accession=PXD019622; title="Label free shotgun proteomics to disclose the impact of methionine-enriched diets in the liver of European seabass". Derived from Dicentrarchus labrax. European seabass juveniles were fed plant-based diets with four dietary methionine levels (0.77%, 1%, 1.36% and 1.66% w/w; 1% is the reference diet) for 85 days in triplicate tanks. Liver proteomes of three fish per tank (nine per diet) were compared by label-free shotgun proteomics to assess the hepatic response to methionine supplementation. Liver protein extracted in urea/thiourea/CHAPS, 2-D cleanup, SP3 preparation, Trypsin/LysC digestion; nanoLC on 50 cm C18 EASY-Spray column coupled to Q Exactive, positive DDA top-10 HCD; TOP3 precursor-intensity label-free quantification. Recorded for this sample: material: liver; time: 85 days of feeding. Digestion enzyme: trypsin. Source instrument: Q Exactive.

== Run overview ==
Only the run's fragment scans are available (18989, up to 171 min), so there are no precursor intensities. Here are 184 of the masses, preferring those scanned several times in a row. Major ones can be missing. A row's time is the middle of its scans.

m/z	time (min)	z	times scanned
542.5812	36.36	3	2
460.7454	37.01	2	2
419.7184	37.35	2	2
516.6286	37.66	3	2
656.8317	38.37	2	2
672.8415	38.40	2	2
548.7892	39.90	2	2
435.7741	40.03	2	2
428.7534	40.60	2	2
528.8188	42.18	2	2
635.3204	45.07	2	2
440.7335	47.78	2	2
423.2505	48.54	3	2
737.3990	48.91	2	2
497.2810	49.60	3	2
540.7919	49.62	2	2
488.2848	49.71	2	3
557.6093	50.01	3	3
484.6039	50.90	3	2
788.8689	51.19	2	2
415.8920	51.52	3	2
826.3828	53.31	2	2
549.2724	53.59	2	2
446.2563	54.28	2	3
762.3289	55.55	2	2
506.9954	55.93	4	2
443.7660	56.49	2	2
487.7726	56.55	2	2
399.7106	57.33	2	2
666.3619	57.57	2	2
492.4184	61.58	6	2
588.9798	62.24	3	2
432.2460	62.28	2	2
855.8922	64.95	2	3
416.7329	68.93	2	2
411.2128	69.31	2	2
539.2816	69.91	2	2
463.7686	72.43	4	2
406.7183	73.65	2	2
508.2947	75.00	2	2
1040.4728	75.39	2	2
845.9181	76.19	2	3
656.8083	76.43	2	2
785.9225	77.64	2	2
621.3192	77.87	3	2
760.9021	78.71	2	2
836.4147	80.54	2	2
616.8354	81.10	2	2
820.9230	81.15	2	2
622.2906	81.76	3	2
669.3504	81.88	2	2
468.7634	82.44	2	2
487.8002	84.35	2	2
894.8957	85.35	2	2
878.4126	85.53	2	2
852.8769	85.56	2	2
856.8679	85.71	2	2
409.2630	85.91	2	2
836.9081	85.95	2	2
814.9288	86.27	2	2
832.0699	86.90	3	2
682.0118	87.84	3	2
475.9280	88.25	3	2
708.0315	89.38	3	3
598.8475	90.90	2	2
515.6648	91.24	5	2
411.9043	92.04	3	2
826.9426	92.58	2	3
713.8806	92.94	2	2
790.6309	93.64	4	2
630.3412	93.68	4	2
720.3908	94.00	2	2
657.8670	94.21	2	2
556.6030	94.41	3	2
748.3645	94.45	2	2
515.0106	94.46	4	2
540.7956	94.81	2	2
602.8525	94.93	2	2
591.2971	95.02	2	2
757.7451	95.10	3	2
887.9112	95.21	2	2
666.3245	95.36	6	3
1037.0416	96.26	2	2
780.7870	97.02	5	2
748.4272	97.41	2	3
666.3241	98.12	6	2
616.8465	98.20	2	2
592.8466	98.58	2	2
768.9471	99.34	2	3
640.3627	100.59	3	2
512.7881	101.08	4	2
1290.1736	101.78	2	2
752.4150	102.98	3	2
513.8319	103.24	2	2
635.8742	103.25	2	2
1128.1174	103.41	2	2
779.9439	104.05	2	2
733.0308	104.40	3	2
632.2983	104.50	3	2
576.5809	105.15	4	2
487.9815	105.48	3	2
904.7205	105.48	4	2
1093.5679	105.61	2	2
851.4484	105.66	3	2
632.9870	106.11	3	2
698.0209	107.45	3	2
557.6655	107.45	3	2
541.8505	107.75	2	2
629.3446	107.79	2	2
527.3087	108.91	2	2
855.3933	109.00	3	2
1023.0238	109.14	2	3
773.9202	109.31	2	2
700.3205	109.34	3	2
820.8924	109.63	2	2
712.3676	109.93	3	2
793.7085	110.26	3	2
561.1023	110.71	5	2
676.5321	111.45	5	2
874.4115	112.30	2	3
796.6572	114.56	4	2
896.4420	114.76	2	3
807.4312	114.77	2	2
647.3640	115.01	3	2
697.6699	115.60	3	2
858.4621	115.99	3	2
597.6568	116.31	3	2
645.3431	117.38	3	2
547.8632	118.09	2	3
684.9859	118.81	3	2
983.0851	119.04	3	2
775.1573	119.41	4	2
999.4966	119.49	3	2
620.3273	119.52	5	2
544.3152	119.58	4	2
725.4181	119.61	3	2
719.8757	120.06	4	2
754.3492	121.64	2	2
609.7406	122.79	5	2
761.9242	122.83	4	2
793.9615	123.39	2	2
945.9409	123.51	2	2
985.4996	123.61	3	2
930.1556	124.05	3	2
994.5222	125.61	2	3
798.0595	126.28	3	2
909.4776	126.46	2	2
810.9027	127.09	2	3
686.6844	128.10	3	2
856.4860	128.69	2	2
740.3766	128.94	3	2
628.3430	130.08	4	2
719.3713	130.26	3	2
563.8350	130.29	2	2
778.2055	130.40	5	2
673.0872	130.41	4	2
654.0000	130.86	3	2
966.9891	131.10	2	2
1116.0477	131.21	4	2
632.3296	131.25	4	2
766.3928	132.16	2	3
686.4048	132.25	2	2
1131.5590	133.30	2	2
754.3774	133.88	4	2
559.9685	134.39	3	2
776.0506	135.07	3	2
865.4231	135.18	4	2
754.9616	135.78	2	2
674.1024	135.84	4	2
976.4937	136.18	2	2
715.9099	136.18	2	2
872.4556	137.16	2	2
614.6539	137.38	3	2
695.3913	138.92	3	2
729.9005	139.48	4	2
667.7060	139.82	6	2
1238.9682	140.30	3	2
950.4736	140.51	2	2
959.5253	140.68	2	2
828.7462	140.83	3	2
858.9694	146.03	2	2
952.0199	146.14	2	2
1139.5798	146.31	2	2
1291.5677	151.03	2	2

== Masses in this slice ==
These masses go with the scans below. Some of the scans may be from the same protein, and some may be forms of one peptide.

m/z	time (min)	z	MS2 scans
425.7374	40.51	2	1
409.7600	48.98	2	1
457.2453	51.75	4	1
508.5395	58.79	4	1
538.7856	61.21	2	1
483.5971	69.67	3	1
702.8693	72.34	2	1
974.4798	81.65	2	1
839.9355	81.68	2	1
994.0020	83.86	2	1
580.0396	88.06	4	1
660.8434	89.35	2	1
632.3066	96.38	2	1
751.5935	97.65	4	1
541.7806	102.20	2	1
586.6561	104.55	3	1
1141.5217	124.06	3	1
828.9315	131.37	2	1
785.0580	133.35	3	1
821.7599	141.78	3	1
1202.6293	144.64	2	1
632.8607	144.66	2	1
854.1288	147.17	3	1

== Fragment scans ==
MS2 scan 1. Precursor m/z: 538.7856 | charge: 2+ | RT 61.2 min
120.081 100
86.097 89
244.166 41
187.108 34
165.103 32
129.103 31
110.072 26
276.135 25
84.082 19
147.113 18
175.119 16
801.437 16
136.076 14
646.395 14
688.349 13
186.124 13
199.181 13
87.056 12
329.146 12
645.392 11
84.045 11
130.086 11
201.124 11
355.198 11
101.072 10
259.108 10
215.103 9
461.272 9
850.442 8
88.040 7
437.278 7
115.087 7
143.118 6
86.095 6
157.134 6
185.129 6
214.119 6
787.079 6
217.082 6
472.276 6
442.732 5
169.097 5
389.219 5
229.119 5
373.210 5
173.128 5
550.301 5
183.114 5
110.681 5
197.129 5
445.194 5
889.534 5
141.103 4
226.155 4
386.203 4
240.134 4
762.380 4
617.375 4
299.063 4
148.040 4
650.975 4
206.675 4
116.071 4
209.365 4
Best hit: FQISEVEPK, 0.99
Protein: N-terminal amino-acid N(alpha)-acetyltransferase NatA (naa10, A0A8C4I5E2)
Fragment assignments: 147.113 [y1]; 244.166 [y2]; 373.210 [y3]; 472.276 [y4]; 688.349 [y6]; 801.437 [y7]; 276.135 [b2]; 389.219 [b3]; 129.103 [y1-H2O]; 130.086 [y1-NH3]; 226.155 [y2-H2O]; 355.198 [y3-H2O]; 259.108 [b2-NH3]; 173.128 [internal IS-CO]; 183.114 [internal IS-H2O]; 201.124 [internal IS]; 217.082 [internal SE]; 229.119 [internal EV]; 445.194 [internal SEVE]; 84.045 [Imm-E-H2O]; 84.082 [Imm-K-NH3]; 86.097 [Imm-L/I]; 101.072 [Imm-Q]; 120.081 [Imm-F]

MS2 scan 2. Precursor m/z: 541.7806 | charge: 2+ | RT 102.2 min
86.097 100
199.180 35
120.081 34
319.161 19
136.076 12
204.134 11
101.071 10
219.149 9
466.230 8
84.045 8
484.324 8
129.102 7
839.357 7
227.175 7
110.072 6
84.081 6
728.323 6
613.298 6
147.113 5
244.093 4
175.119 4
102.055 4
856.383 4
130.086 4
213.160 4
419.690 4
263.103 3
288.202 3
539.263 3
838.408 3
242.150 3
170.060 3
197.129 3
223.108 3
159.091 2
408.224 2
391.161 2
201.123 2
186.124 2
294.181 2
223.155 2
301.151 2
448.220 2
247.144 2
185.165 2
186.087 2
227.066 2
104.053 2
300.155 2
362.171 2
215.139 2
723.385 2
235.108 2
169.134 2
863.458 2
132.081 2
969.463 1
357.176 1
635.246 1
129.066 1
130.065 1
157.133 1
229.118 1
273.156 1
Best hit: no peptide assigned
Some peaks fit a peptide that may have been co-isolated: VFDAIMNFK, 2+, precursor 542.78. Ions: 147.113 [y1]; 247.144 [b2]; 294.181 [y2]; 362.171 [b3]; 408.224 [y3]; 539.263 [y4]; 723.385 [y6]; 838.408 [y7]

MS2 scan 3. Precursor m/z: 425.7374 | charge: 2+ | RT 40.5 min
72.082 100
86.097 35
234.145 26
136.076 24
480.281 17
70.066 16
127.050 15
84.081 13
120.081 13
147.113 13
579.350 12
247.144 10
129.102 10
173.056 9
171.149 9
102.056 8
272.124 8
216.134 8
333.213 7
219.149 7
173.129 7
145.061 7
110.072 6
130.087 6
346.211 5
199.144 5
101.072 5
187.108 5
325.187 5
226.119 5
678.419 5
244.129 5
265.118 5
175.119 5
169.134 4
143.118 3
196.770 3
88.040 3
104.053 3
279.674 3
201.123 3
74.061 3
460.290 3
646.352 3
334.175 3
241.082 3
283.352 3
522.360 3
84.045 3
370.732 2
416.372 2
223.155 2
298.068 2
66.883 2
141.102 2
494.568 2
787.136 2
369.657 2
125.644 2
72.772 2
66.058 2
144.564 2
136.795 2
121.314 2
Best hit: GDVVFVSK, 0.99
Protein: Carbohydrate kinase PfkB domain-containing protein (khk, A0A8P4FYJ3)
Fragment assignments: 147.113 [y1]; 234.145 [y2]; 333.213 [y3]; 480.281 [y4]; 579.350 [y5]; 678.419 [y6]; 173.056 [b2]; 272.124 [b3]; 129.102 [y1-H2O]; 130.087 [y1-NH3]; 216.134 [y2-H2O]; 145.061 [a2]; 244.129 [a3]; 171.149 [internal VV-CO]; 187.108 [internal VS]; 199.144 [internal VV]; 219.149 [internal VF-CO]; 247.144 [internal VF]; 334.175 [internal FVS]; 346.211 [internal VVF]; 72.082 [Imm-V]; 84.081 [Imm-K-NH3]; 88.040 [Imm-D]; 120.081 [Imm-F]

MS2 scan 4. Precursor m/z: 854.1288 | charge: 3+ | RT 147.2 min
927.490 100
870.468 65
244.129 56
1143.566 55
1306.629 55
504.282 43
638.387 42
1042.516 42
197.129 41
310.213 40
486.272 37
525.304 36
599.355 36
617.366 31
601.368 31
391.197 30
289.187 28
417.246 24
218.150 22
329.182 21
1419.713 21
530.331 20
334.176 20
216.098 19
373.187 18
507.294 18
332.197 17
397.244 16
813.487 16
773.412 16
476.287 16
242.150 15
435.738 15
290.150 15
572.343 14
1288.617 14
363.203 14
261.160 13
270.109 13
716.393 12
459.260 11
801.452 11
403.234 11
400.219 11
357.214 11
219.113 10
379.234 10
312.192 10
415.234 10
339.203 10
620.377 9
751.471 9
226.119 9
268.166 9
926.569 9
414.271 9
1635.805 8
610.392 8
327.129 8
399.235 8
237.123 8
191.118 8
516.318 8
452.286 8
Best hit: TAAFLLPVLSQIYTDGPGDALQAAK, 0.99
Protein: RNA helicase (ddx3xa, A0A8C4H6Q7)
Fragment assignments: 218.150 [y2]; 289.187 [y3]; 417.246 [y4]; 530.331 [y5]; 601.368 [y6]; 716.393 [y7]; 773.412 [y8]; 870.468 [y9]; 435.738 [y9²⁺]; 927.490 [y10]; 1042.516 [y11]; 1143.566 [y12]; 1306.629 [y13]; 1419.713 [y14]; 244.129 [b3]; 391.197 [b4]; 504.282 [b5]; 617.366 [b6]; 813.487 [b8]; 926.569 [b9]; 399.235 [y4-H2O]; 400.219 [y4-NH3]; 1288.617 [y13-H2O]; 226.119 [b3-H2O]; 373.187 [b4-H2O]; 486.272 [b5-H2O]; 599.355 [b6-H2O]; 363.203 [a4]; 476.287 [a5]; 191.118 [internal AF-CO]; 197.129 [internal PV]; 216.098 [internal SQ]; 219.113 [internal AF]; 242.150 [internal QI]; 261.160 [internal FL]; 270.109 [internal DGP]; 290.150 [internal AAF]; 310.213 [internal LPV]; 327.129 [internal DGPG]; 329.182 [internal LSQ]; 332.197 [internal AFL]; 397.244 [internal PVLS]; 403.234 [internal AAFL]; 525.304 [internal PVLSQ]; 638.387 [internal PVLSQI]

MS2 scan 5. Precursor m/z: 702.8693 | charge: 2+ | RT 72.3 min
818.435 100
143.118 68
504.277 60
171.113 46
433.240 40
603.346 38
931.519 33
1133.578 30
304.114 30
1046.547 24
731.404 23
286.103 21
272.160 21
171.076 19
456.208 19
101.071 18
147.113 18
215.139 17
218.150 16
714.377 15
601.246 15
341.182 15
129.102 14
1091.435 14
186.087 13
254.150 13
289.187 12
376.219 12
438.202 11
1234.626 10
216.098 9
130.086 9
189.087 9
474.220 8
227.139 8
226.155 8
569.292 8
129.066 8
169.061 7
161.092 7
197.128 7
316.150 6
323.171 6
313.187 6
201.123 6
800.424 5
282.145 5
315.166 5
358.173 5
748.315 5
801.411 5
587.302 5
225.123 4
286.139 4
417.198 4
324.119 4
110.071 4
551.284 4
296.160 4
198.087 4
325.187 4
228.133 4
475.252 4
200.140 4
Best hit: GLTSDLSQVAGSAAK, 0.99
Protein: Eukaryotic translation initiation factor 3 subunit F (EIF3F, A0A8C4EMY2)
Fragment assignments: 147.113 [y1]; 218.150 [y2]; 289.187 [y3]; 376.219 [y4]; 433.240 [y5]; 504.277 [y6]; 603.346 [y7]; 731.404 [y8]; 818.435 [y9]; 931.519 [y10]; 1046.547 [y11]; 1133.578 [y12]; 1234.626 [y13]; 171.113 [b2]; 272.160 [b3]; 474.220 [b5]; 587.302 [b6]; 129.102 [y1-H2O]; 130.086 [y1-NH3]; 200.140 [y2-H2O]; 201.123 [y2-NH3]; 714.377 [y8-NH3]; 800.424 [y9-H2O]; 801.411 [y9-NH3]; 254.150 [b3-H2O]; 341.182 [b4-H2O]; 456.208 [b5-H2O]; 569.292 [b6-H2O]; 143.118 [a2]; 129.066 [internal AG]; 161.092 [internal TS-CO]; 171.076 [internal TS-H2O]; 189.087 [internal TS]; 197.128 [internal LT-H2O]; 198.087 [internal SQ-H2O]; 215.139 [internal LT]; 216.098 [internal SQ]; 228.133 [internal QV]; 286.103 [internal TSD-H2O]; 304.114 [internal TSD]; 315.166 [internal SQV]; 316.150 [internal SDL]; 417.198 [internal LTSD]; 101.071 [Imm-Q]

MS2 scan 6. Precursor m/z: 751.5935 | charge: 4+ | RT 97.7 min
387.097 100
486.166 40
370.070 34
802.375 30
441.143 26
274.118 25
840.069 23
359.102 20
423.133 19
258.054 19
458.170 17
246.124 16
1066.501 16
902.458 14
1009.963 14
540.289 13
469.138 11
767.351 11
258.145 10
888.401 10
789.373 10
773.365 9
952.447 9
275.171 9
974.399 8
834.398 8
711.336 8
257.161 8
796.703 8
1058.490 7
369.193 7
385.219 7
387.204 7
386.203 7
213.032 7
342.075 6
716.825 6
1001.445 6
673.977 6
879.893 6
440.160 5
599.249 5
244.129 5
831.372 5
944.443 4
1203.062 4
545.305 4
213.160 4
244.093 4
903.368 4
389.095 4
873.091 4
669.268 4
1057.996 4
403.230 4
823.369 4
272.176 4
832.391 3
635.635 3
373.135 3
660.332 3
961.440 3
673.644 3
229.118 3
Best hit: C(cam)N(-nh3)EVISWLDKNQTAERDEYEHQQK, 0.75
Protein: Heat shock protein 8 (A0A8P4KLS4), if the peptide is right
Fragment assignments: 275.171 [y2]; 403.230 [y3]; 540.289 [y4]; 832.391 [y6]; 961.440 [y7]; 716.825 [y11²⁺]; 767.351 [y12²⁺]; 831.372 [y13²⁺]; 888.401 [y14²⁺]; 952.447 [y15²⁺]; 1009.963 [y16²⁺]; 673.644 [y16³⁺]; 1066.501 [y17²⁺]; 711.336 [y17³⁺]; 773.365 [y18³⁺]; 1203.062 [y19²⁺]; 802.375 [y19³⁺]; 840.069 [y20³⁺]; 873.091 [y21³⁺]; 258.054 [b2]; 387.097 [b3]; 486.166 [b4]; 599.249 [b5]; 257.161 [y2-H2O]; 258.145 [y2-NH3]; 385.219 [y3-H2O]; 386.203 [y3-NH3]; 879.893 [y14-NH3²⁺]; 1001.445 [y16-NH3²⁺]; 1057.996 [y17-NH3²⁺]; 370.070 [b3-NH3]; 469.138 [b4-NH3]; 359.102 [a3]; 458.170 [a4]; 213.160 [internal VI]; 229.118 [internal EV]; 244.129 [internal DK]; 246.124 [internal SW-CO]; 274.118 [internal SW]; 369.193 [internal ISW-H2O]; 387.204 [internal ISW]; 673.977 [y16³⁺+i]; 1058.490 [y17-NH3²⁺+i]

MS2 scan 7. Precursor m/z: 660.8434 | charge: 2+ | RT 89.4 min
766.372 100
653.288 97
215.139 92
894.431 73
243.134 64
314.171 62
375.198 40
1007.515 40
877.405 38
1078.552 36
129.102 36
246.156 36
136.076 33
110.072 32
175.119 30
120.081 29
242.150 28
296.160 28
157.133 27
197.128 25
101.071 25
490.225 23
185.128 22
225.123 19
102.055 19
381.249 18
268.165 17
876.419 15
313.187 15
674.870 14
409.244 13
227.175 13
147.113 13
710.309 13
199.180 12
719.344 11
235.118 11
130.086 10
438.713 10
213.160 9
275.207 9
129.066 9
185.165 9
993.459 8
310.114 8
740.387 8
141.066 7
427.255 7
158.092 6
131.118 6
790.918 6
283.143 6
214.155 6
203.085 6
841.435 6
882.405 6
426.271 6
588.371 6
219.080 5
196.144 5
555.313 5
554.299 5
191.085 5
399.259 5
Best hit: ELALQIYDEAR, 0.99
Protein: RNA helicase (ddx3xa, A0A8C4H6Q7)
Fragment assignments: 175.119 [y1]; 246.156 [y2]; 375.198 [y3]; 490.225 [y4]; 653.288 [y5]; 766.372 [y6]; 894.431 [y7]; 1007.515 [y8]; 1078.552 [y9]; 243.134 [b2]; 314.171 [b3]; 427.255 [b4]; 555.313 [b5]; 158.092 [y1-NH3]; 876.419 [y7-H2O]; 877.405 [y7-NH3]; 438.713 [y7-H2O²⁺]; 225.123 [b2-H2O]; 296.160 [b3-H2O]; 409.244 [b4-H2O]; 102.055 [a1]; 215.139 [a2]; 399.259 [a4]; 157.133 [internal LA-CO]; 185.128 [internal LA]; 214.155 [internal LQ-CO]; 242.150 [internal LQ]; 313.187 [internal ALQ]; 426.271 [internal LALQ]; 101.071 [Imm-Q]; 136.076 [Imm-Y]

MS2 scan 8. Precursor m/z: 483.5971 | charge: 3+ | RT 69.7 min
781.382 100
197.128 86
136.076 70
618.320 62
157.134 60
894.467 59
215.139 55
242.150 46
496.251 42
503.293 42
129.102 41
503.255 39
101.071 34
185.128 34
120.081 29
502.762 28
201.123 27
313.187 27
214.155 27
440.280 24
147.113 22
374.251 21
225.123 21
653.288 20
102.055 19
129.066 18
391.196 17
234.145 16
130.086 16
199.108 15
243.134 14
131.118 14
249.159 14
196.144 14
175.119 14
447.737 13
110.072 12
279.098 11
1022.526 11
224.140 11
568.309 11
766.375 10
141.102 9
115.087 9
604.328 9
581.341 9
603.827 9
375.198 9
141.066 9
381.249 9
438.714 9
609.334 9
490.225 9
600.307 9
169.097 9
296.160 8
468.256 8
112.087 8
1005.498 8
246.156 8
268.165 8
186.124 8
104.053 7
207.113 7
Compared with scan 7, this peptide measures about 128.10 Da heavier. The peaks in common include that scan's b2. Moved by the same mass: that scan's y2 to 374.251 (y3 here), y3 to 503.293 (y4 here), y4 to 618.320 (y5 here), y5 to 781.382 (y6 here), y6 to 894.467 (y7 here).
Best hit: ELALQIYDEARK, 0.99
Protein: RNA helicase (ddx3xa, A0A8C4H6Q7)
Fragment assignments: 147.113 [y1]; 374.251 [y3]; 503.293 [y4]; 618.320 [y5]; 781.382 [y6]; 391.196 [y6²⁺]; 894.467 [y7]; 447.737 [y7²⁺]; 1022.526 [y8]; 568.309 [y9²⁺]; 603.827 [y10²⁺]; 243.134 [b2]; 129.102 [y1-H2O]; 130.086 [y1-NH3]; 600.307 [y5-H2O]; 1005.498 [y8-NH3]; 502.762 [y8-H2O²⁺]; 503.255 [y8-NH3²⁺]; 225.123 [b2-H2O]; 296.160 [b3-H2O]; 102.055 [a1]; 215.139 [a2]; 157.134 [internal LA-CO]; 185.128 [internal LA]; 214.155 [internal LQ-CO]; 242.150 [internal LQ]; 279.098 [internal YD]; 313.187 [internal ALQ]; 101.071 [Imm-Q]; 112.087 [Imm-R-NH3]; 136.076 [Imm-Y]; 604.328 [y10²⁺+i]

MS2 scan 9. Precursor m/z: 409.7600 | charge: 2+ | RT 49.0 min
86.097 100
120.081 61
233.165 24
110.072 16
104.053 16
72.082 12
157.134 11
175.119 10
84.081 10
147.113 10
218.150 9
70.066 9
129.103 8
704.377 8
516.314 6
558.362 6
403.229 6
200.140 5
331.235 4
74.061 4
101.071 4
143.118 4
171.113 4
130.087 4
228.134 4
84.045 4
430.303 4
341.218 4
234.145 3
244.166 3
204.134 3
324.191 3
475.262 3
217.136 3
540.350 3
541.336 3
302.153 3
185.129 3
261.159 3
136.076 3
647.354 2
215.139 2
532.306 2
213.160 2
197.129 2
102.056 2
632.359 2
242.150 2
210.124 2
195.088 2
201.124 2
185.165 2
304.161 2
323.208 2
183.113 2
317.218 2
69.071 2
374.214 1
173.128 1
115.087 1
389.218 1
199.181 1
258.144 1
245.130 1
Best hit: FIQVIAK, 0.99
Protein: asparaginase (aspg, A0A8C4E4Y2)
Fragment assignments: 147.113 [y1]; 218.150 [y2]; 331.235 [y3]; 430.303 [y4]; 558.362 [y5]; 261.159 [b2]; 389.218 [b3]; 129.103 [y1-H2O]; 130.087 [y1-NH3]; 200.140 [y2-H2O]; 201.124 [y2-NH3]; 541.336 [y5-NH3]; 233.165 [a2]; 157.134 [internal IA-CO]; 185.129 [internal IA]; 185.165 [internal VI-CO]; 213.160 [internal VI]; 228.134 [internal QV]; 242.150 [internal IQ]; 341.218 [internal IQV]; 72.082 [Imm-V]; 84.045 [Imm-Q-NH3]; 84.081 [Imm-K-NH3]; 86.097 [Imm-L/I]; 101.071 [Imm-Q]; 120.081 [Imm-F]

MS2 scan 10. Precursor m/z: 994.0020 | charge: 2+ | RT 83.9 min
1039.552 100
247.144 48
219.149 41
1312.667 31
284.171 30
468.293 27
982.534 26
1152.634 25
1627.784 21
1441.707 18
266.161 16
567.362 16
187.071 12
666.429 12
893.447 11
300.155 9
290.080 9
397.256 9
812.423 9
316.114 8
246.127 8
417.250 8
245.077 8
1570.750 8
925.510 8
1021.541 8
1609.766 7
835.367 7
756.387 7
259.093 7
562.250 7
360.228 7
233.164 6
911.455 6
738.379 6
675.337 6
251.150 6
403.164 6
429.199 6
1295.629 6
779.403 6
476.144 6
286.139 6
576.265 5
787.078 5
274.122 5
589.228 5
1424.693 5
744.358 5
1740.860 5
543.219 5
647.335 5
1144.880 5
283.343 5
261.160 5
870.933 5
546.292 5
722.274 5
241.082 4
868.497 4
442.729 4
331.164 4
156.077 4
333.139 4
Best hit: VFIGEEC(cam)IGGGSDVVALHK, 0.99
Protein: Glutaredoxin-1 (GLRX1, E6ZG15)
Fragment assignments: 284.171 [y2]; 397.256 [y3]; 468.293 [y4]; 567.362 [y5]; 666.429 [y6]; 925.510 [y9]; 982.534 [y10]; 1039.552 [y11]; 1152.634 [y12]; 1312.667 [y13]; 1441.707 [y14]; 1570.750 [y15]; 1627.784 [y16]; 1740.860 [y17]; 870.933 [y17²⁺]; 247.144 [b2]; 360.228 [b3]; 417.250 [b4]; 546.292 [b5]; 675.337 [b6]; 835.367 [b7]; 266.161 [y2-H2O]; 1021.541 [y11-H2O]; 1295.629 [y13-NH3]; 1424.693 [y14-NH3]; 1609.766 [y16-H2O]; 219.149 [a2]; 187.071 [internal GE]; 233.164 [internal FI-CO]; 241.082 [internal EE-H2O]; 246.127 [internal C(cam)I-CO]; 251.150 [internal LH]; 259.093 [internal EE]; 261.160 [internal FI]; 274.122 [internal C(cam)I]; 290.080 [internal EC(cam)]; 300.155 [internal IGE]; 316.114 [internal GEE]; 403.164 [internal EC(cam)I]; 429.199 [internal IGEE]; 476.144 [internal GEEC(cam)]

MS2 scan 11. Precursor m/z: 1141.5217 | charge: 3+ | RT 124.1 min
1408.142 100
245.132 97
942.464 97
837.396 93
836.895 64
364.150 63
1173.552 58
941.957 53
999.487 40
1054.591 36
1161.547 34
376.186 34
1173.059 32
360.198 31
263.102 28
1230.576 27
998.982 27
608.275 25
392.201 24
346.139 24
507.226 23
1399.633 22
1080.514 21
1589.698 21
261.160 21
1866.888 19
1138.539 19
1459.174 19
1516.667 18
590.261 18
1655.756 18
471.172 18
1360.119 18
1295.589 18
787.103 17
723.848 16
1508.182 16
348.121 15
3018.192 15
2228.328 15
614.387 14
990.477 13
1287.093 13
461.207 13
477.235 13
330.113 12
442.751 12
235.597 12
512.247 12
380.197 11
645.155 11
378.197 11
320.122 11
Best hit: MLFDTPEEDANYNPLPEERPGGFAWGEGQR, 0.90
Protein: Derlin (A0A8C4ESD2)
Fragment assignments: 360.198 [y3]; 1161.547 [y11]; 723.848 [y13²⁺]; 836.895 [y15²⁺]; 941.957 [y17²⁺]; 998.982 [y18²⁺]; 1080.514 [y19²⁺]; 1173.059 [y21²⁺]; 1230.576 [y22²⁺]; 1408.142 [y25²⁺]; 1589.698 [y28²⁺]; 245.132 [b2]; 392.201 [b3]; 507.226 [b4]; 608.275 [b5]; 1655.756 [y15-NH3]; 990.477 [y18-NH3²⁺]; 1399.633 [y25-NH3²⁺]; 590.261 [b5-H2O]; 261.160 [internal LF]; 263.102 [internal FD]; 346.139 [internal FDT-H2O]; 364.150 [internal FDT]; 376.186 [internal LFD]; 461.207 [internal FDTP]; 471.172 [internal PEED]; 477.235 [internal LFDT]; 512.247 [internal PEER]; 837.396 [y15²⁺+i]; 942.464 [y17²⁺+i]; 999.487 [y18²⁺+i]; 1173.552 [y21²⁺+i]

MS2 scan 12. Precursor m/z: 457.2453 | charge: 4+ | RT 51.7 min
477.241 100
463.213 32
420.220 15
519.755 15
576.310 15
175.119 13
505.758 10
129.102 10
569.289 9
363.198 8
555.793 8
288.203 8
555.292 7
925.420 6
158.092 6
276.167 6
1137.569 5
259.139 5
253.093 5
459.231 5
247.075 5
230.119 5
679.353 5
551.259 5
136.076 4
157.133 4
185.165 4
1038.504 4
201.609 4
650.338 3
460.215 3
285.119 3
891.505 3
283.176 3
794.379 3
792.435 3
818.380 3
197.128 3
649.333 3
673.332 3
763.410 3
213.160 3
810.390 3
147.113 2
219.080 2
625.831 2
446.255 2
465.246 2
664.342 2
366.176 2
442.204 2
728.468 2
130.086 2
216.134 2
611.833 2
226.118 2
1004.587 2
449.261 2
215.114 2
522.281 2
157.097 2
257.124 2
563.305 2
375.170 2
Best hit: MDKGQIHDIVLVGGSTR, 0.99
Protein: Heat shock protein 8 (A0A8P4KLS4)
Fragment assignments: 175.119 [y1]; 276.167 [y2]; 363.198 [y3]; 420.220 [y4]; 477.241 [y5]; 576.310 [y6]; 247.075 [b2]; 375.170 [b3]; 673.332 [b6]; 810.390 [b7]; 925.420 [b8]; 463.213 [b8²⁺]; 1038.504 [b9]; 519.755 [b9²⁺]; 1137.569 [b10]; 569.289 [b10²⁺]; 625.831 [b11²⁺]; 158.092 [y1-NH3]; 259.139 [y2-NH3]; 201.609 [y4-H2O²⁺]; 459.231 [y5-H2O]; 460.215 [y5-NH3]; 230.119 [y5-H2O²⁺]; 219.080 [a2]; 129.102 [internal VG-CO]; 157.097 [internal VG]; 185.165 [internal IV-CO]; 213.160 [internal IV]; 253.093 [internal HD]; 366.176 [internal IHD]; 465.246 [internal HDIV]

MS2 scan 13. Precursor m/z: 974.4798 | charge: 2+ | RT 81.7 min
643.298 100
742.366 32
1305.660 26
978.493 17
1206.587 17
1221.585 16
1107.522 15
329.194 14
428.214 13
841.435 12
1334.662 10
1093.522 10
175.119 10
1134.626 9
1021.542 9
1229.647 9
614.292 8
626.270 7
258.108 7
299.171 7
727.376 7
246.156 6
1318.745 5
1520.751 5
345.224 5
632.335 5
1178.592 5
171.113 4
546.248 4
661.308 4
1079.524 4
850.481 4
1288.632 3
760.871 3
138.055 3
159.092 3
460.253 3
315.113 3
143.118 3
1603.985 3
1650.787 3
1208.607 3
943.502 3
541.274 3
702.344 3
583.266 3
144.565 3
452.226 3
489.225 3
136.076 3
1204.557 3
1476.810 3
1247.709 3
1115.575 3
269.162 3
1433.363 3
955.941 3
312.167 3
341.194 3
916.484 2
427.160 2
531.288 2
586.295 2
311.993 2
Best hit: AVQEWLQDHVVPGC(cam)PGR, 0.99
Protein: Triokinase/FMN cyclase (tkfc, A0A8P4K830)
Fragment assignments: 175.119 [y1]; 329.194 [y3]; 489.225 [y4]; 546.248 [y5]; 643.298 [y6]; 742.366 [y7]; 841.435 [y8]; 978.493 [y9]; 1093.522 [y10]; 1221.585 [y11]; 1334.662 [y12]; 1520.751 [y13]; 760.871 [y13²⁺]; 171.113 [b2]; 299.171 [b3]; 428.214 [b4]; 614.292 [b5]; 727.376 [b6]; 1107.522 [b9]; 1206.587 [b10]; 1305.660 [b11]; 312.167 [y3-NH3]; 626.270 [y6-NH3]; 1204.557 [y11-NH3]; 1288.632 [b11-NH3]; 143.118 [a2]; 586.295 [a5]; 1079.524 [a9]; 1178.592 [a10]; 258.108 [internal QE]; 315.113 [internal PGC(cam)]; 159.092 [Imm-W]

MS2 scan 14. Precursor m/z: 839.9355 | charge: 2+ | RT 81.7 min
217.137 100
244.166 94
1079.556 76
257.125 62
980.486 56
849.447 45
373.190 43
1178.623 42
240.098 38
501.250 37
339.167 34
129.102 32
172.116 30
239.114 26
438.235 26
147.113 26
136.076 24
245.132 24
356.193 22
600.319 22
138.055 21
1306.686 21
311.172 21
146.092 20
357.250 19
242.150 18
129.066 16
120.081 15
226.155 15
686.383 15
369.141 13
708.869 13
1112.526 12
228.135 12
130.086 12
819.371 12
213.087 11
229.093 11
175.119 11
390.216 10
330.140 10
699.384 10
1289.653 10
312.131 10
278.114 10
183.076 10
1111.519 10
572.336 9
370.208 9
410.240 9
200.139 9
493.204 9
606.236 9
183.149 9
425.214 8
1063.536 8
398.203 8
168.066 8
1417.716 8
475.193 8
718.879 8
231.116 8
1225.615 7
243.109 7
Best hit: MIQQVVMYNNTLPK, 0.99
Protein: Carbohydrate kinase PfkB domain-containing protein (khk, A0A8P4FYJ3)
Fragment assignments: 147.113 [y1]; 244.166 [y2]; 357.250 [y3]; 572.336 [y5]; 686.383 [y6]; 849.447 [y7]; 980.486 [y8]; 1079.556 [y9]; 1178.623 [y10]; 1306.686 [y11]; 245.132 [b2]; 373.190 [b3]; 501.250 [b4]; 600.319 [b5]; 699.384 [b6]; 129.102 [y1-H2O]; 130.086 [y1-NH3]; 226.155 [y2-H2O]; 1289.653 [y11-NH3]; 708.869 [y12-H2O²⁺]; 217.137 [a2]; 200.139 [internal QV-CO]; 228.135 [internal QV]; 229.093 [internal NN]; 231.116 [internal VM]; 242.150 [internal IQ]; 257.125 [internal QQ]; 278.114 [internal YN]; 312.131 [internal NNT-H2O]; 330.140 [internal NNT]; 356.193 [internal QQV]; 370.208 [internal IQQ]; 493.204 [internal YNNT]; 136.076 [Imm-Y]

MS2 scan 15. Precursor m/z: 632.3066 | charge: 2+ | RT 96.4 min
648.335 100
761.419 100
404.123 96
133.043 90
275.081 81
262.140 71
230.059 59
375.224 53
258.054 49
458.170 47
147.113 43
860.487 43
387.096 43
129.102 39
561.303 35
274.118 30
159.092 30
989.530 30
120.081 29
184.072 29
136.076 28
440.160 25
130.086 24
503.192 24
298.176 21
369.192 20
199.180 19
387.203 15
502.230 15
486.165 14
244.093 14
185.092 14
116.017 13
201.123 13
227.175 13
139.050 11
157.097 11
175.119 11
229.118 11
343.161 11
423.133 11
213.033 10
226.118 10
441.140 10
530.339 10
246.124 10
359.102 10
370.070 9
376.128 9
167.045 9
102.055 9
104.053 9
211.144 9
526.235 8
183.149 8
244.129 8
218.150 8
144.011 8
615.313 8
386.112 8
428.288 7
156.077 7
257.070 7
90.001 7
Best hit: C(cam)NEVISWLDK, 0.99
Protein: Heat shock protein 8 (A0A8P4KLS4)
Fragment assignments: 147.113 [y1]; 262.140 [y2]; 375.224 [y3]; 561.303 [y4]; 648.335 [y5]; 761.419 [y6]; 860.487 [y7]; 989.530 [y8]; 275.081 [b2]; 404.123 [b3]; 503.192 [b4]; 129.102 [y1-H2O]; 130.086 [y1-NH3]; 244.129 [y2-H2O]; 257.070 [b2-H2O]; 258.054 [b2-NH3]; 386.112 [b3-H2O]; 387.096 [b3-NH3]; 486.165 [b4-NH3]; 133.043 [a1]; 376.128 [a3]; 201.123 [internal IS]; 229.118 [internal EV]; 244.093 [internal NE]; 246.124 [internal SW-CO]; 274.118 [internal SW]; 343.161 [internal NEV]; 369.192 [internal ISW-H2O]; 387.203 [internal ISW]; 502.230 [internal SWLD]; 102.055 [Imm-E]; 159.092 [Imm-W]

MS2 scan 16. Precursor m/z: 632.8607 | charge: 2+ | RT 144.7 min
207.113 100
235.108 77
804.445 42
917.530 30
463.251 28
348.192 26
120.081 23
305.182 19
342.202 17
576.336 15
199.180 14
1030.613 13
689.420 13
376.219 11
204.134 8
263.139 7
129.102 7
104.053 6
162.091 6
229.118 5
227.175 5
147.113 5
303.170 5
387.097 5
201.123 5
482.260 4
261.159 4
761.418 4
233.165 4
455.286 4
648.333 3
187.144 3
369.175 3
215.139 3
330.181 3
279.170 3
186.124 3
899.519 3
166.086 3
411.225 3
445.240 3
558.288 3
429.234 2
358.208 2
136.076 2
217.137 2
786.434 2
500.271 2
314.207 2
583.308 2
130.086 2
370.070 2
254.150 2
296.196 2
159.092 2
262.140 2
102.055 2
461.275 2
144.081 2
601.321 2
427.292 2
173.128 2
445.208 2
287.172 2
Best hit: SFLLDLLSATGK, 0.99
Protein: a variant or close relative of RNA helicase (ddx3xa, A0A8C4H6Q7)
Fragment assignments: 147.113 [y1]; 204.134 [y2]; 305.182 [y3]; 376.219 [y4]; 463.251 [y5]; 576.336 [y6]; 689.420 [y7]; 804.445 [y8]; 917.530 [y9]; 1030.613 [y10]; 235.108 [b2]; 348.192 [b3]; 461.275 [b4]; 129.102 [y1-H2O]; 130.086 [y1-NH3]; 186.124 [y2-H2O]; 287.172 [y3-H2O]; 358.208 [y4-H2O]; 445.240 [y5-H2O]; 786.434 [y8-H2O]; 899.519 [y9-H2O]; 330.181 [b3-H2O]; 558.288 [b5-H2O]; 207.113 [a2]; 173.128 [internal LS-CO]; 199.180 [internal LL-CO]; 201.123 [internal LS]; 227.175 [internal LL]; 229.118 [internal LD]; 233.165 [internal FL-CO]; 261.159 [internal FL]; 296.196 [internal LLS-H2O]; 314.207 [internal LLS]; 342.202 [internal LLD]; 429.234 [internal DLLS]; 455.286 [internal LLDL]; 120.081 [Imm-F]

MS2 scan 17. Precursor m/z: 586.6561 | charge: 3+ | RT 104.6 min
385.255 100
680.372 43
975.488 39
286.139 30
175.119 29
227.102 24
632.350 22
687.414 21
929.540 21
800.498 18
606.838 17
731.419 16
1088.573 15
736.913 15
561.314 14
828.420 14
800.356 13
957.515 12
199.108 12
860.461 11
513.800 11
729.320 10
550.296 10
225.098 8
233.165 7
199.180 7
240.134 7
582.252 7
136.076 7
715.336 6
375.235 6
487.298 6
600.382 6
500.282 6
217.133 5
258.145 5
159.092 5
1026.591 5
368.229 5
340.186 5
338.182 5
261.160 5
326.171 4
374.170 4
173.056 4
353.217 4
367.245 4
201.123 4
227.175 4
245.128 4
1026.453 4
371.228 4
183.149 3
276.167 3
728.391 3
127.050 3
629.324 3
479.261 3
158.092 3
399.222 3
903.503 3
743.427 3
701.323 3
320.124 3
Best hit: GDLLFLTNRVEDPIR, 0.99
Protein: Signal peptidase complex catalytic subunit SEC11 (sec11a, A0A8P4GSF5)
Fragment assignments: 175.119 [y1]; 385.255 [y3]; 500.282 [y4]; 629.324 [y5]; 728.391 [y6]; 550.296 [y9²⁺]; 606.838 [y10²⁺]; 680.372 [y11²⁺]; 736.913 [y12²⁺]; 173.056 [b2]; 286.139 [b3]; 399.222 [b4]; 158.092 [y1-NH3]; 367.245 [y3-H2O]; 368.229 [y3-NH3]; 258.145 [a3]; 371.228 [a4]; 326.171 [internal DPI]
Probable second peptide in the scan: SHIEDFAPEVAWVTR, 3+, precursor 586.29. Ions: 225.098 [b2]; 276.167 [y2]; 338.182 [b3]; 375.235 [y3]; 561.314 [y4]; 582.252 [b5]; 632.350 [y5]; 729.320 [b6]; 731.419 [y6]; 800.356 [b7]; 860.461 [y7]; 957.515 [y8]; 1026.453 [b9]

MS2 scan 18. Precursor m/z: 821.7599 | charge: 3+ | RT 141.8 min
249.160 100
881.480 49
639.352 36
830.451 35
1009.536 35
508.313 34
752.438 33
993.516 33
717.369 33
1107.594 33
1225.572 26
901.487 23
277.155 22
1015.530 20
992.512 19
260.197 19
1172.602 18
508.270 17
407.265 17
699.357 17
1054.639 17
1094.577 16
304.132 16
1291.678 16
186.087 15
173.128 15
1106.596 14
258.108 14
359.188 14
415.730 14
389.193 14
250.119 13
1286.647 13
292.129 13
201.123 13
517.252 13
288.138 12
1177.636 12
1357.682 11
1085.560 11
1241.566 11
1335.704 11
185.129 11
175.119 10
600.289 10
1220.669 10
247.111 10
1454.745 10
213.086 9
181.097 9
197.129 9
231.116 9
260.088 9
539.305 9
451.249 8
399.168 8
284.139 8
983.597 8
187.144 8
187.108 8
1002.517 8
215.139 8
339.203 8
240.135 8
Best hit: YLPGPHQTVLANYQEIMTFLK, 0.99
Protein: Cytochrome P450 2J2 (A0A8C4HJK8)
Fragment assignments: 260.197 [y2]; 407.265 [y3]; 508.313 [y4]; 639.352 [y5]; 752.438 [y6]; 881.480 [y7]; 1009.536 [y8]; 1172.602 [y9]; 1286.647 [y10]; 1357.682 [y11]; 277.155 [b2]; 993.516 [b9]; 1106.596 [b10]; 1177.636 [b11]; 1291.678 [b12]; 1454.745 [b13]; 992.512 [y8-NH3]; 1085.560 [y19-NH3²⁺]; 249.160 [a2]; 173.128 [internal TV-CO]; 185.129 [internal LA]; 186.087 [internal AN]; 201.123 [internal TV]; 258.108 [internal QE]; 292.129 [internal YQ]; 389.193 [internal PGPH]; 517.252 [internal PGPHQ]

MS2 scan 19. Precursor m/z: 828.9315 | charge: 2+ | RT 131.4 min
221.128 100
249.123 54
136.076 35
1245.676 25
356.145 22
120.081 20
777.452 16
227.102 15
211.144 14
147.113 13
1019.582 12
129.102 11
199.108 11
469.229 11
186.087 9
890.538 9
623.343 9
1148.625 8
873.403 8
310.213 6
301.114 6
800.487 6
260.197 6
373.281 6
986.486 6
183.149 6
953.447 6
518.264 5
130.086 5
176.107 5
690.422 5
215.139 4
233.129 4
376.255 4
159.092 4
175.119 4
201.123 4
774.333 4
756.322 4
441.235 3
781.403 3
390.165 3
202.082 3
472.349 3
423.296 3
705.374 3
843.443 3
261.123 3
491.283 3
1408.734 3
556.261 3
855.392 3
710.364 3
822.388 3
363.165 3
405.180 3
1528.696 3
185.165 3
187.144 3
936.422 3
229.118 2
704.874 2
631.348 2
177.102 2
Best hit: TFYPEEISSMVLLK, 0.50; or TFYPEEISSMVLIK, 0.50
Protein: a variant or close relative of Heat shock protein 8 (A0A8P4KLS4)
Fragment assignments (best match): 147.113 [y1]; 260.197 [y2]; 373.281 [y3]; 472.349 [y4]; 690.422 [y6]; 777.452 [y7]; 890.538 [y8]; 1019.582 [y9]; 1148.625 [y10]; 1245.676 [y11]; 623.343 [y11²⁺]; 1408.734 [y12]; 704.874 [y12²⁺]; 249.123 [b2]; 129.102 [y1-H2O]; 130.086 [y1-NH3]; 221.128 [a2]; 199.108 [internal PE-CO]; 201.123 [internal IS]; 227.102 [internal PE]; 233.129 [internal YP-CO]; 261.123 [internal YP]; 356.145 [internal PEE]; 390.165 [internal YPE]; 405.180 [internal SSMV]; 469.229 [internal PEEI]; 556.261 [internal PEEIS]; 120.081 [Imm-F]; 136.076 [Imm-Y]; 705.374 [y12²⁺+i]

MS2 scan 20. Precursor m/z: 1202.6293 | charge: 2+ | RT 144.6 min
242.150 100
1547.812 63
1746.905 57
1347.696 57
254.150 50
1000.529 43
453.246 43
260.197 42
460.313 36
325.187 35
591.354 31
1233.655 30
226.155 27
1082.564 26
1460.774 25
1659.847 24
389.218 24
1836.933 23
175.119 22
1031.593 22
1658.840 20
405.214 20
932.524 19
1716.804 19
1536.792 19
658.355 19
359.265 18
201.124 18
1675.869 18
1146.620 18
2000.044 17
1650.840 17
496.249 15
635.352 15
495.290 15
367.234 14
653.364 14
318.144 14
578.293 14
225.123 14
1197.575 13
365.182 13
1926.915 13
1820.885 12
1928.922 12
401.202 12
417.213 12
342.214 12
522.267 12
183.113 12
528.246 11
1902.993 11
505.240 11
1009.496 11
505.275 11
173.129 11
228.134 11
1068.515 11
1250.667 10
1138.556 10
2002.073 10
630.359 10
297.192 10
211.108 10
Best hit: IQYPGVAQSINSDVNNLMTVLK, 0.99
Protein: Atypical kinase COQ8A, mitochondrial (coq8aa, A0A8C4E9I2)
Fragment assignments: 260.197 [y2]; 359.265 [y3]; 460.313 [y4]; 591.354 [y5]; 932.524 [y8]; 1031.593 [y9]; 1146.620 [y10]; 1233.655 [y11]; 1347.696 [y12]; 1460.774 [y13]; 1547.812 [y14]; 1675.869 [y15]; 1746.905 [y16]; 1902.993 [y18]; 2000.044 [y19]; 1000.529 [y19²⁺]; 242.150 [b2]; 405.214 [b3]; 658.355 [b6]; 1658.840 [y15-NH3]; 225.123 [b2-NH3]; 630.359 [a6]; 173.129 [internal SI-CO]; 183.113 [internal SI-H2O]; 201.124 [internal SI]; 228.134 [internal IN]; 254.150 [internal PGV]; 318.144 [internal YPG]; 325.187 [internal PGVA]; 417.213 [internal YPGV]; 453.246 [internal PGVAQ]; 1659.847 [y15-NH3+i]

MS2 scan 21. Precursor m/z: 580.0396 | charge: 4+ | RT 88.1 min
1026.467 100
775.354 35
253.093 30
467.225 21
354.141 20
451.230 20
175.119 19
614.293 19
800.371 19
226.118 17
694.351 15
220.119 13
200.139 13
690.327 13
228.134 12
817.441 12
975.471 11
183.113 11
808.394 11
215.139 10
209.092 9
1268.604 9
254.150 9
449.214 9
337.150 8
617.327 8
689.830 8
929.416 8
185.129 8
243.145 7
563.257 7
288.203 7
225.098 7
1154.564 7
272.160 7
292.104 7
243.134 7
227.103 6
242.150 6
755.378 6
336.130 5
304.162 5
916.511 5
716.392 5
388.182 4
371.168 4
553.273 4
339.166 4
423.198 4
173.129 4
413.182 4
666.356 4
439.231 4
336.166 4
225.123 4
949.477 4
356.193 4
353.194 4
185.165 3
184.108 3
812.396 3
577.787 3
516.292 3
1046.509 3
Best hit: HDTININLQNKPEWYFER, 0.99
Protein: Glutathione S-transferase omega (LOC127349731, A0A8C4HHN9)
Fragment assignments: 175.119 [y1]; 304.162 [y2]; 451.230 [y3]; 226.118 [y3²⁺]; 614.293 [y4]; 800.371 [y5]; 929.416 [y6]; 1026.467 [y7]; 1154.564 [y8]; 577.787 [y8²⁺]; 1268.604 [y9]; 755.378 [y11²⁺]; 812.396 [y12²⁺]; 253.093 [b2]; 354.141 [b3]; 467.225 [b4]; 694.351 [b6]; 808.394 [b7]; 689.830 [y10-H2O²⁺]; 690.327 [y10-NH3²⁺]; 336.130 [b3-H2O]; 449.214 [b4-H2O]; 563.257 [b5-H2O]; 339.166 [b6-NH3²⁺]; 225.098 [a2]; 439.231 [a4]; 666.356 [a6]; 200.139 [internal IN-CO]; 209.092 [internal PE-H2O]; 215.139 [internal TI]; 227.103 [internal PE]; 228.134 [internal IN]; 242.150 [internal LQ]; 243.145 [internal NK]; 356.193 [internal NLQ]; 413.182 [internal PEW]

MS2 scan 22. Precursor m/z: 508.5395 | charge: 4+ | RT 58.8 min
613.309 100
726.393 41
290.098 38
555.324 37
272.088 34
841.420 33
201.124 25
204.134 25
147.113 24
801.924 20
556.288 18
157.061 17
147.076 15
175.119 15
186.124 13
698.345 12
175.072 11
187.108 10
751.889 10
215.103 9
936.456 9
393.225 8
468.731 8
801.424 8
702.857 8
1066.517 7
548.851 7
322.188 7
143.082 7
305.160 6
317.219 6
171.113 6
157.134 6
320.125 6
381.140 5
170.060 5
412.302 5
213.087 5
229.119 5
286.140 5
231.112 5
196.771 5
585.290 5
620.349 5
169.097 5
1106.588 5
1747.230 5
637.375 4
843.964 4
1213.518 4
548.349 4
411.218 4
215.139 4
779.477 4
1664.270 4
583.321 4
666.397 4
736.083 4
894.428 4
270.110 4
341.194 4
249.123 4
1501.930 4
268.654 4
Best hit: RLAVDHEDVRPDVVILGK, 0.90
Protein: Ornithine aminotransferase (oat, A0A8C4DZL8)
Fragment assignments: 147.113 [y1]; 204.134 [y2]; 317.219 [y3]; 548.349 [y10²⁺]; 555.324 [b5]; 411.218 [b7²⁺]; 936.456 [b8]; 468.731 [b8²⁺]; 751.889 [b13²⁺]; 801.424 [b14²⁺]; 186.124 [y2-H2O]; 187.108 [y2-NH3]

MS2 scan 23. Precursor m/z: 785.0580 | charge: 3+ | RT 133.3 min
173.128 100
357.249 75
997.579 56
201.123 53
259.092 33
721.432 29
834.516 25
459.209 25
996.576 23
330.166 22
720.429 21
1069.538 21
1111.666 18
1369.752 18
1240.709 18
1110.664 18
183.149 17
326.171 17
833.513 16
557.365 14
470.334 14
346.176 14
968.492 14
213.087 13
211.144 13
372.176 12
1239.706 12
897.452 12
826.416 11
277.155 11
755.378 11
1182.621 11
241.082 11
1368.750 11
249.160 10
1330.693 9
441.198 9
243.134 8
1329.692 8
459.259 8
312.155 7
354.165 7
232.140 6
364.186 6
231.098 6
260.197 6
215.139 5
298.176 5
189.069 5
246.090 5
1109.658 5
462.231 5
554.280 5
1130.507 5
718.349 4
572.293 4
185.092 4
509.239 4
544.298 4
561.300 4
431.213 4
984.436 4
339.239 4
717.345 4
Best hit: MGGSSGALYSLFLTAAAGHVTEGR, 0.90
Protein: Triokinase/FMN cyclase (tkfc, A0A8P4K830)
Fragment assignments: 232.140 [y2]; 462.231 [y4]; 561.300 [y5]; 755.378 [y7]; 826.416 [y8]; 897.452 [y9]; 968.492 [y10]; 1069.538 [y11]; 1182.621 [y12]; 1329.692 [y13]; 189.069 [b2]; 246.090 [b3]; 1330.693 [y13+i]

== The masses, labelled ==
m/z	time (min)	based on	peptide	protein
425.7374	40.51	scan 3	GDVVFVSK	khk
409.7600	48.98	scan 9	FIQVIAK	aspg
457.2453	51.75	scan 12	MDKGQIHDIVLVGGSTR	Heat shock protein 8 (A0A8P4KLS4)
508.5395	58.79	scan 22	RLAVDHEDVRPDVVILGK	oat
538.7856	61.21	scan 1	FQISEVEPK	naa10
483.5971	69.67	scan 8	ELALQIYDEARK	ddx3xa
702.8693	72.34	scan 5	GLTSDLSQVAGSAAK	EIF3F
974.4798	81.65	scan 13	AVQEWLQDHVVPGC(cam)PGR	tkfc
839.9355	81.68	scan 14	MIQQVVMYNNTLPK	khk
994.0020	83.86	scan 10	VFIGEEC(cam)IGGGSDVVALHK	GLRX1
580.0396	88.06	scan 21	HDTININLQNKPEWYFER	Glutathione S-transferase omega (A0A8C4HHN9)
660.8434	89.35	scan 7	ELALQIYDEAR	ddx3xa
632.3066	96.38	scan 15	C(cam)NEVISWLDK	Heat shock protein 8 (A0A8P4KLS4)
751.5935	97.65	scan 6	C(cam)N(-nh3)EVISWLDKNQTAERDEYEHQQK (uncertain)	Heat shock protein 8 (A0A8P4KLS4), if the peptide is right
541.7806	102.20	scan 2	unlabelled	-
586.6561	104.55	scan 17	GDLLFLTNRVEDPIR	sec11a
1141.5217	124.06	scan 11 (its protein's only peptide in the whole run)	MLFDTPEEDANYNPLPEERPGGFAWGEGQR	Derlin (A0A8C4ESD2) (rests on one peptide)
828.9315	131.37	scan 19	TFYPEEISSMVLLK (I or L uncertain)	a variant or close relative of Heat shock protein 8 (A0A8P4KLS4)
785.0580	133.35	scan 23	MGGSSGALYSLFLTAAAGHVTEGR	tkfc
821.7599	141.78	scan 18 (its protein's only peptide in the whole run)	YLPGPHQTVLANYQEIMTFLK	Cytochrome P450 2J2 (A0A8C4HJK8) (rests on one peptide)
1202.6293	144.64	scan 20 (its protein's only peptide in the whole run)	IQYPGVAQSINSDVNNLMTVLK	coq8aa (rests on one peptide)
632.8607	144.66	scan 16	SFLLDLLSATGK	a variant or close relative of ddx3xa
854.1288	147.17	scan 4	TAAFLLPVLSQIYTDGPGDALQAAK	ddx3xa

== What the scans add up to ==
- Scans 3 and 14: 2 peptides of Carbohydrate kinase PfkB domain-containing protein (khk, A0A8P4FYJ3). These scans cover residues 195-208 and 232-239 of its 350 residues.
- Scans 4, 7, 8 and 16: 4 peptides of RNA helicase (ddx3xa, A0A8C4H6Q7) or of its close relatives.
- Scans 12, 15 and 19: 3 peptides of Heat shock protein 8 (A0A8P4KLS4) or of its close relatives. Scan 6 may belong here too.
- Scans 13 and 23: 2 peptides of Triokinase/FMN cyclase (tkfc, A0A8P4K830). These scans cover residues 415-431 and 444-467 of its 580 residues.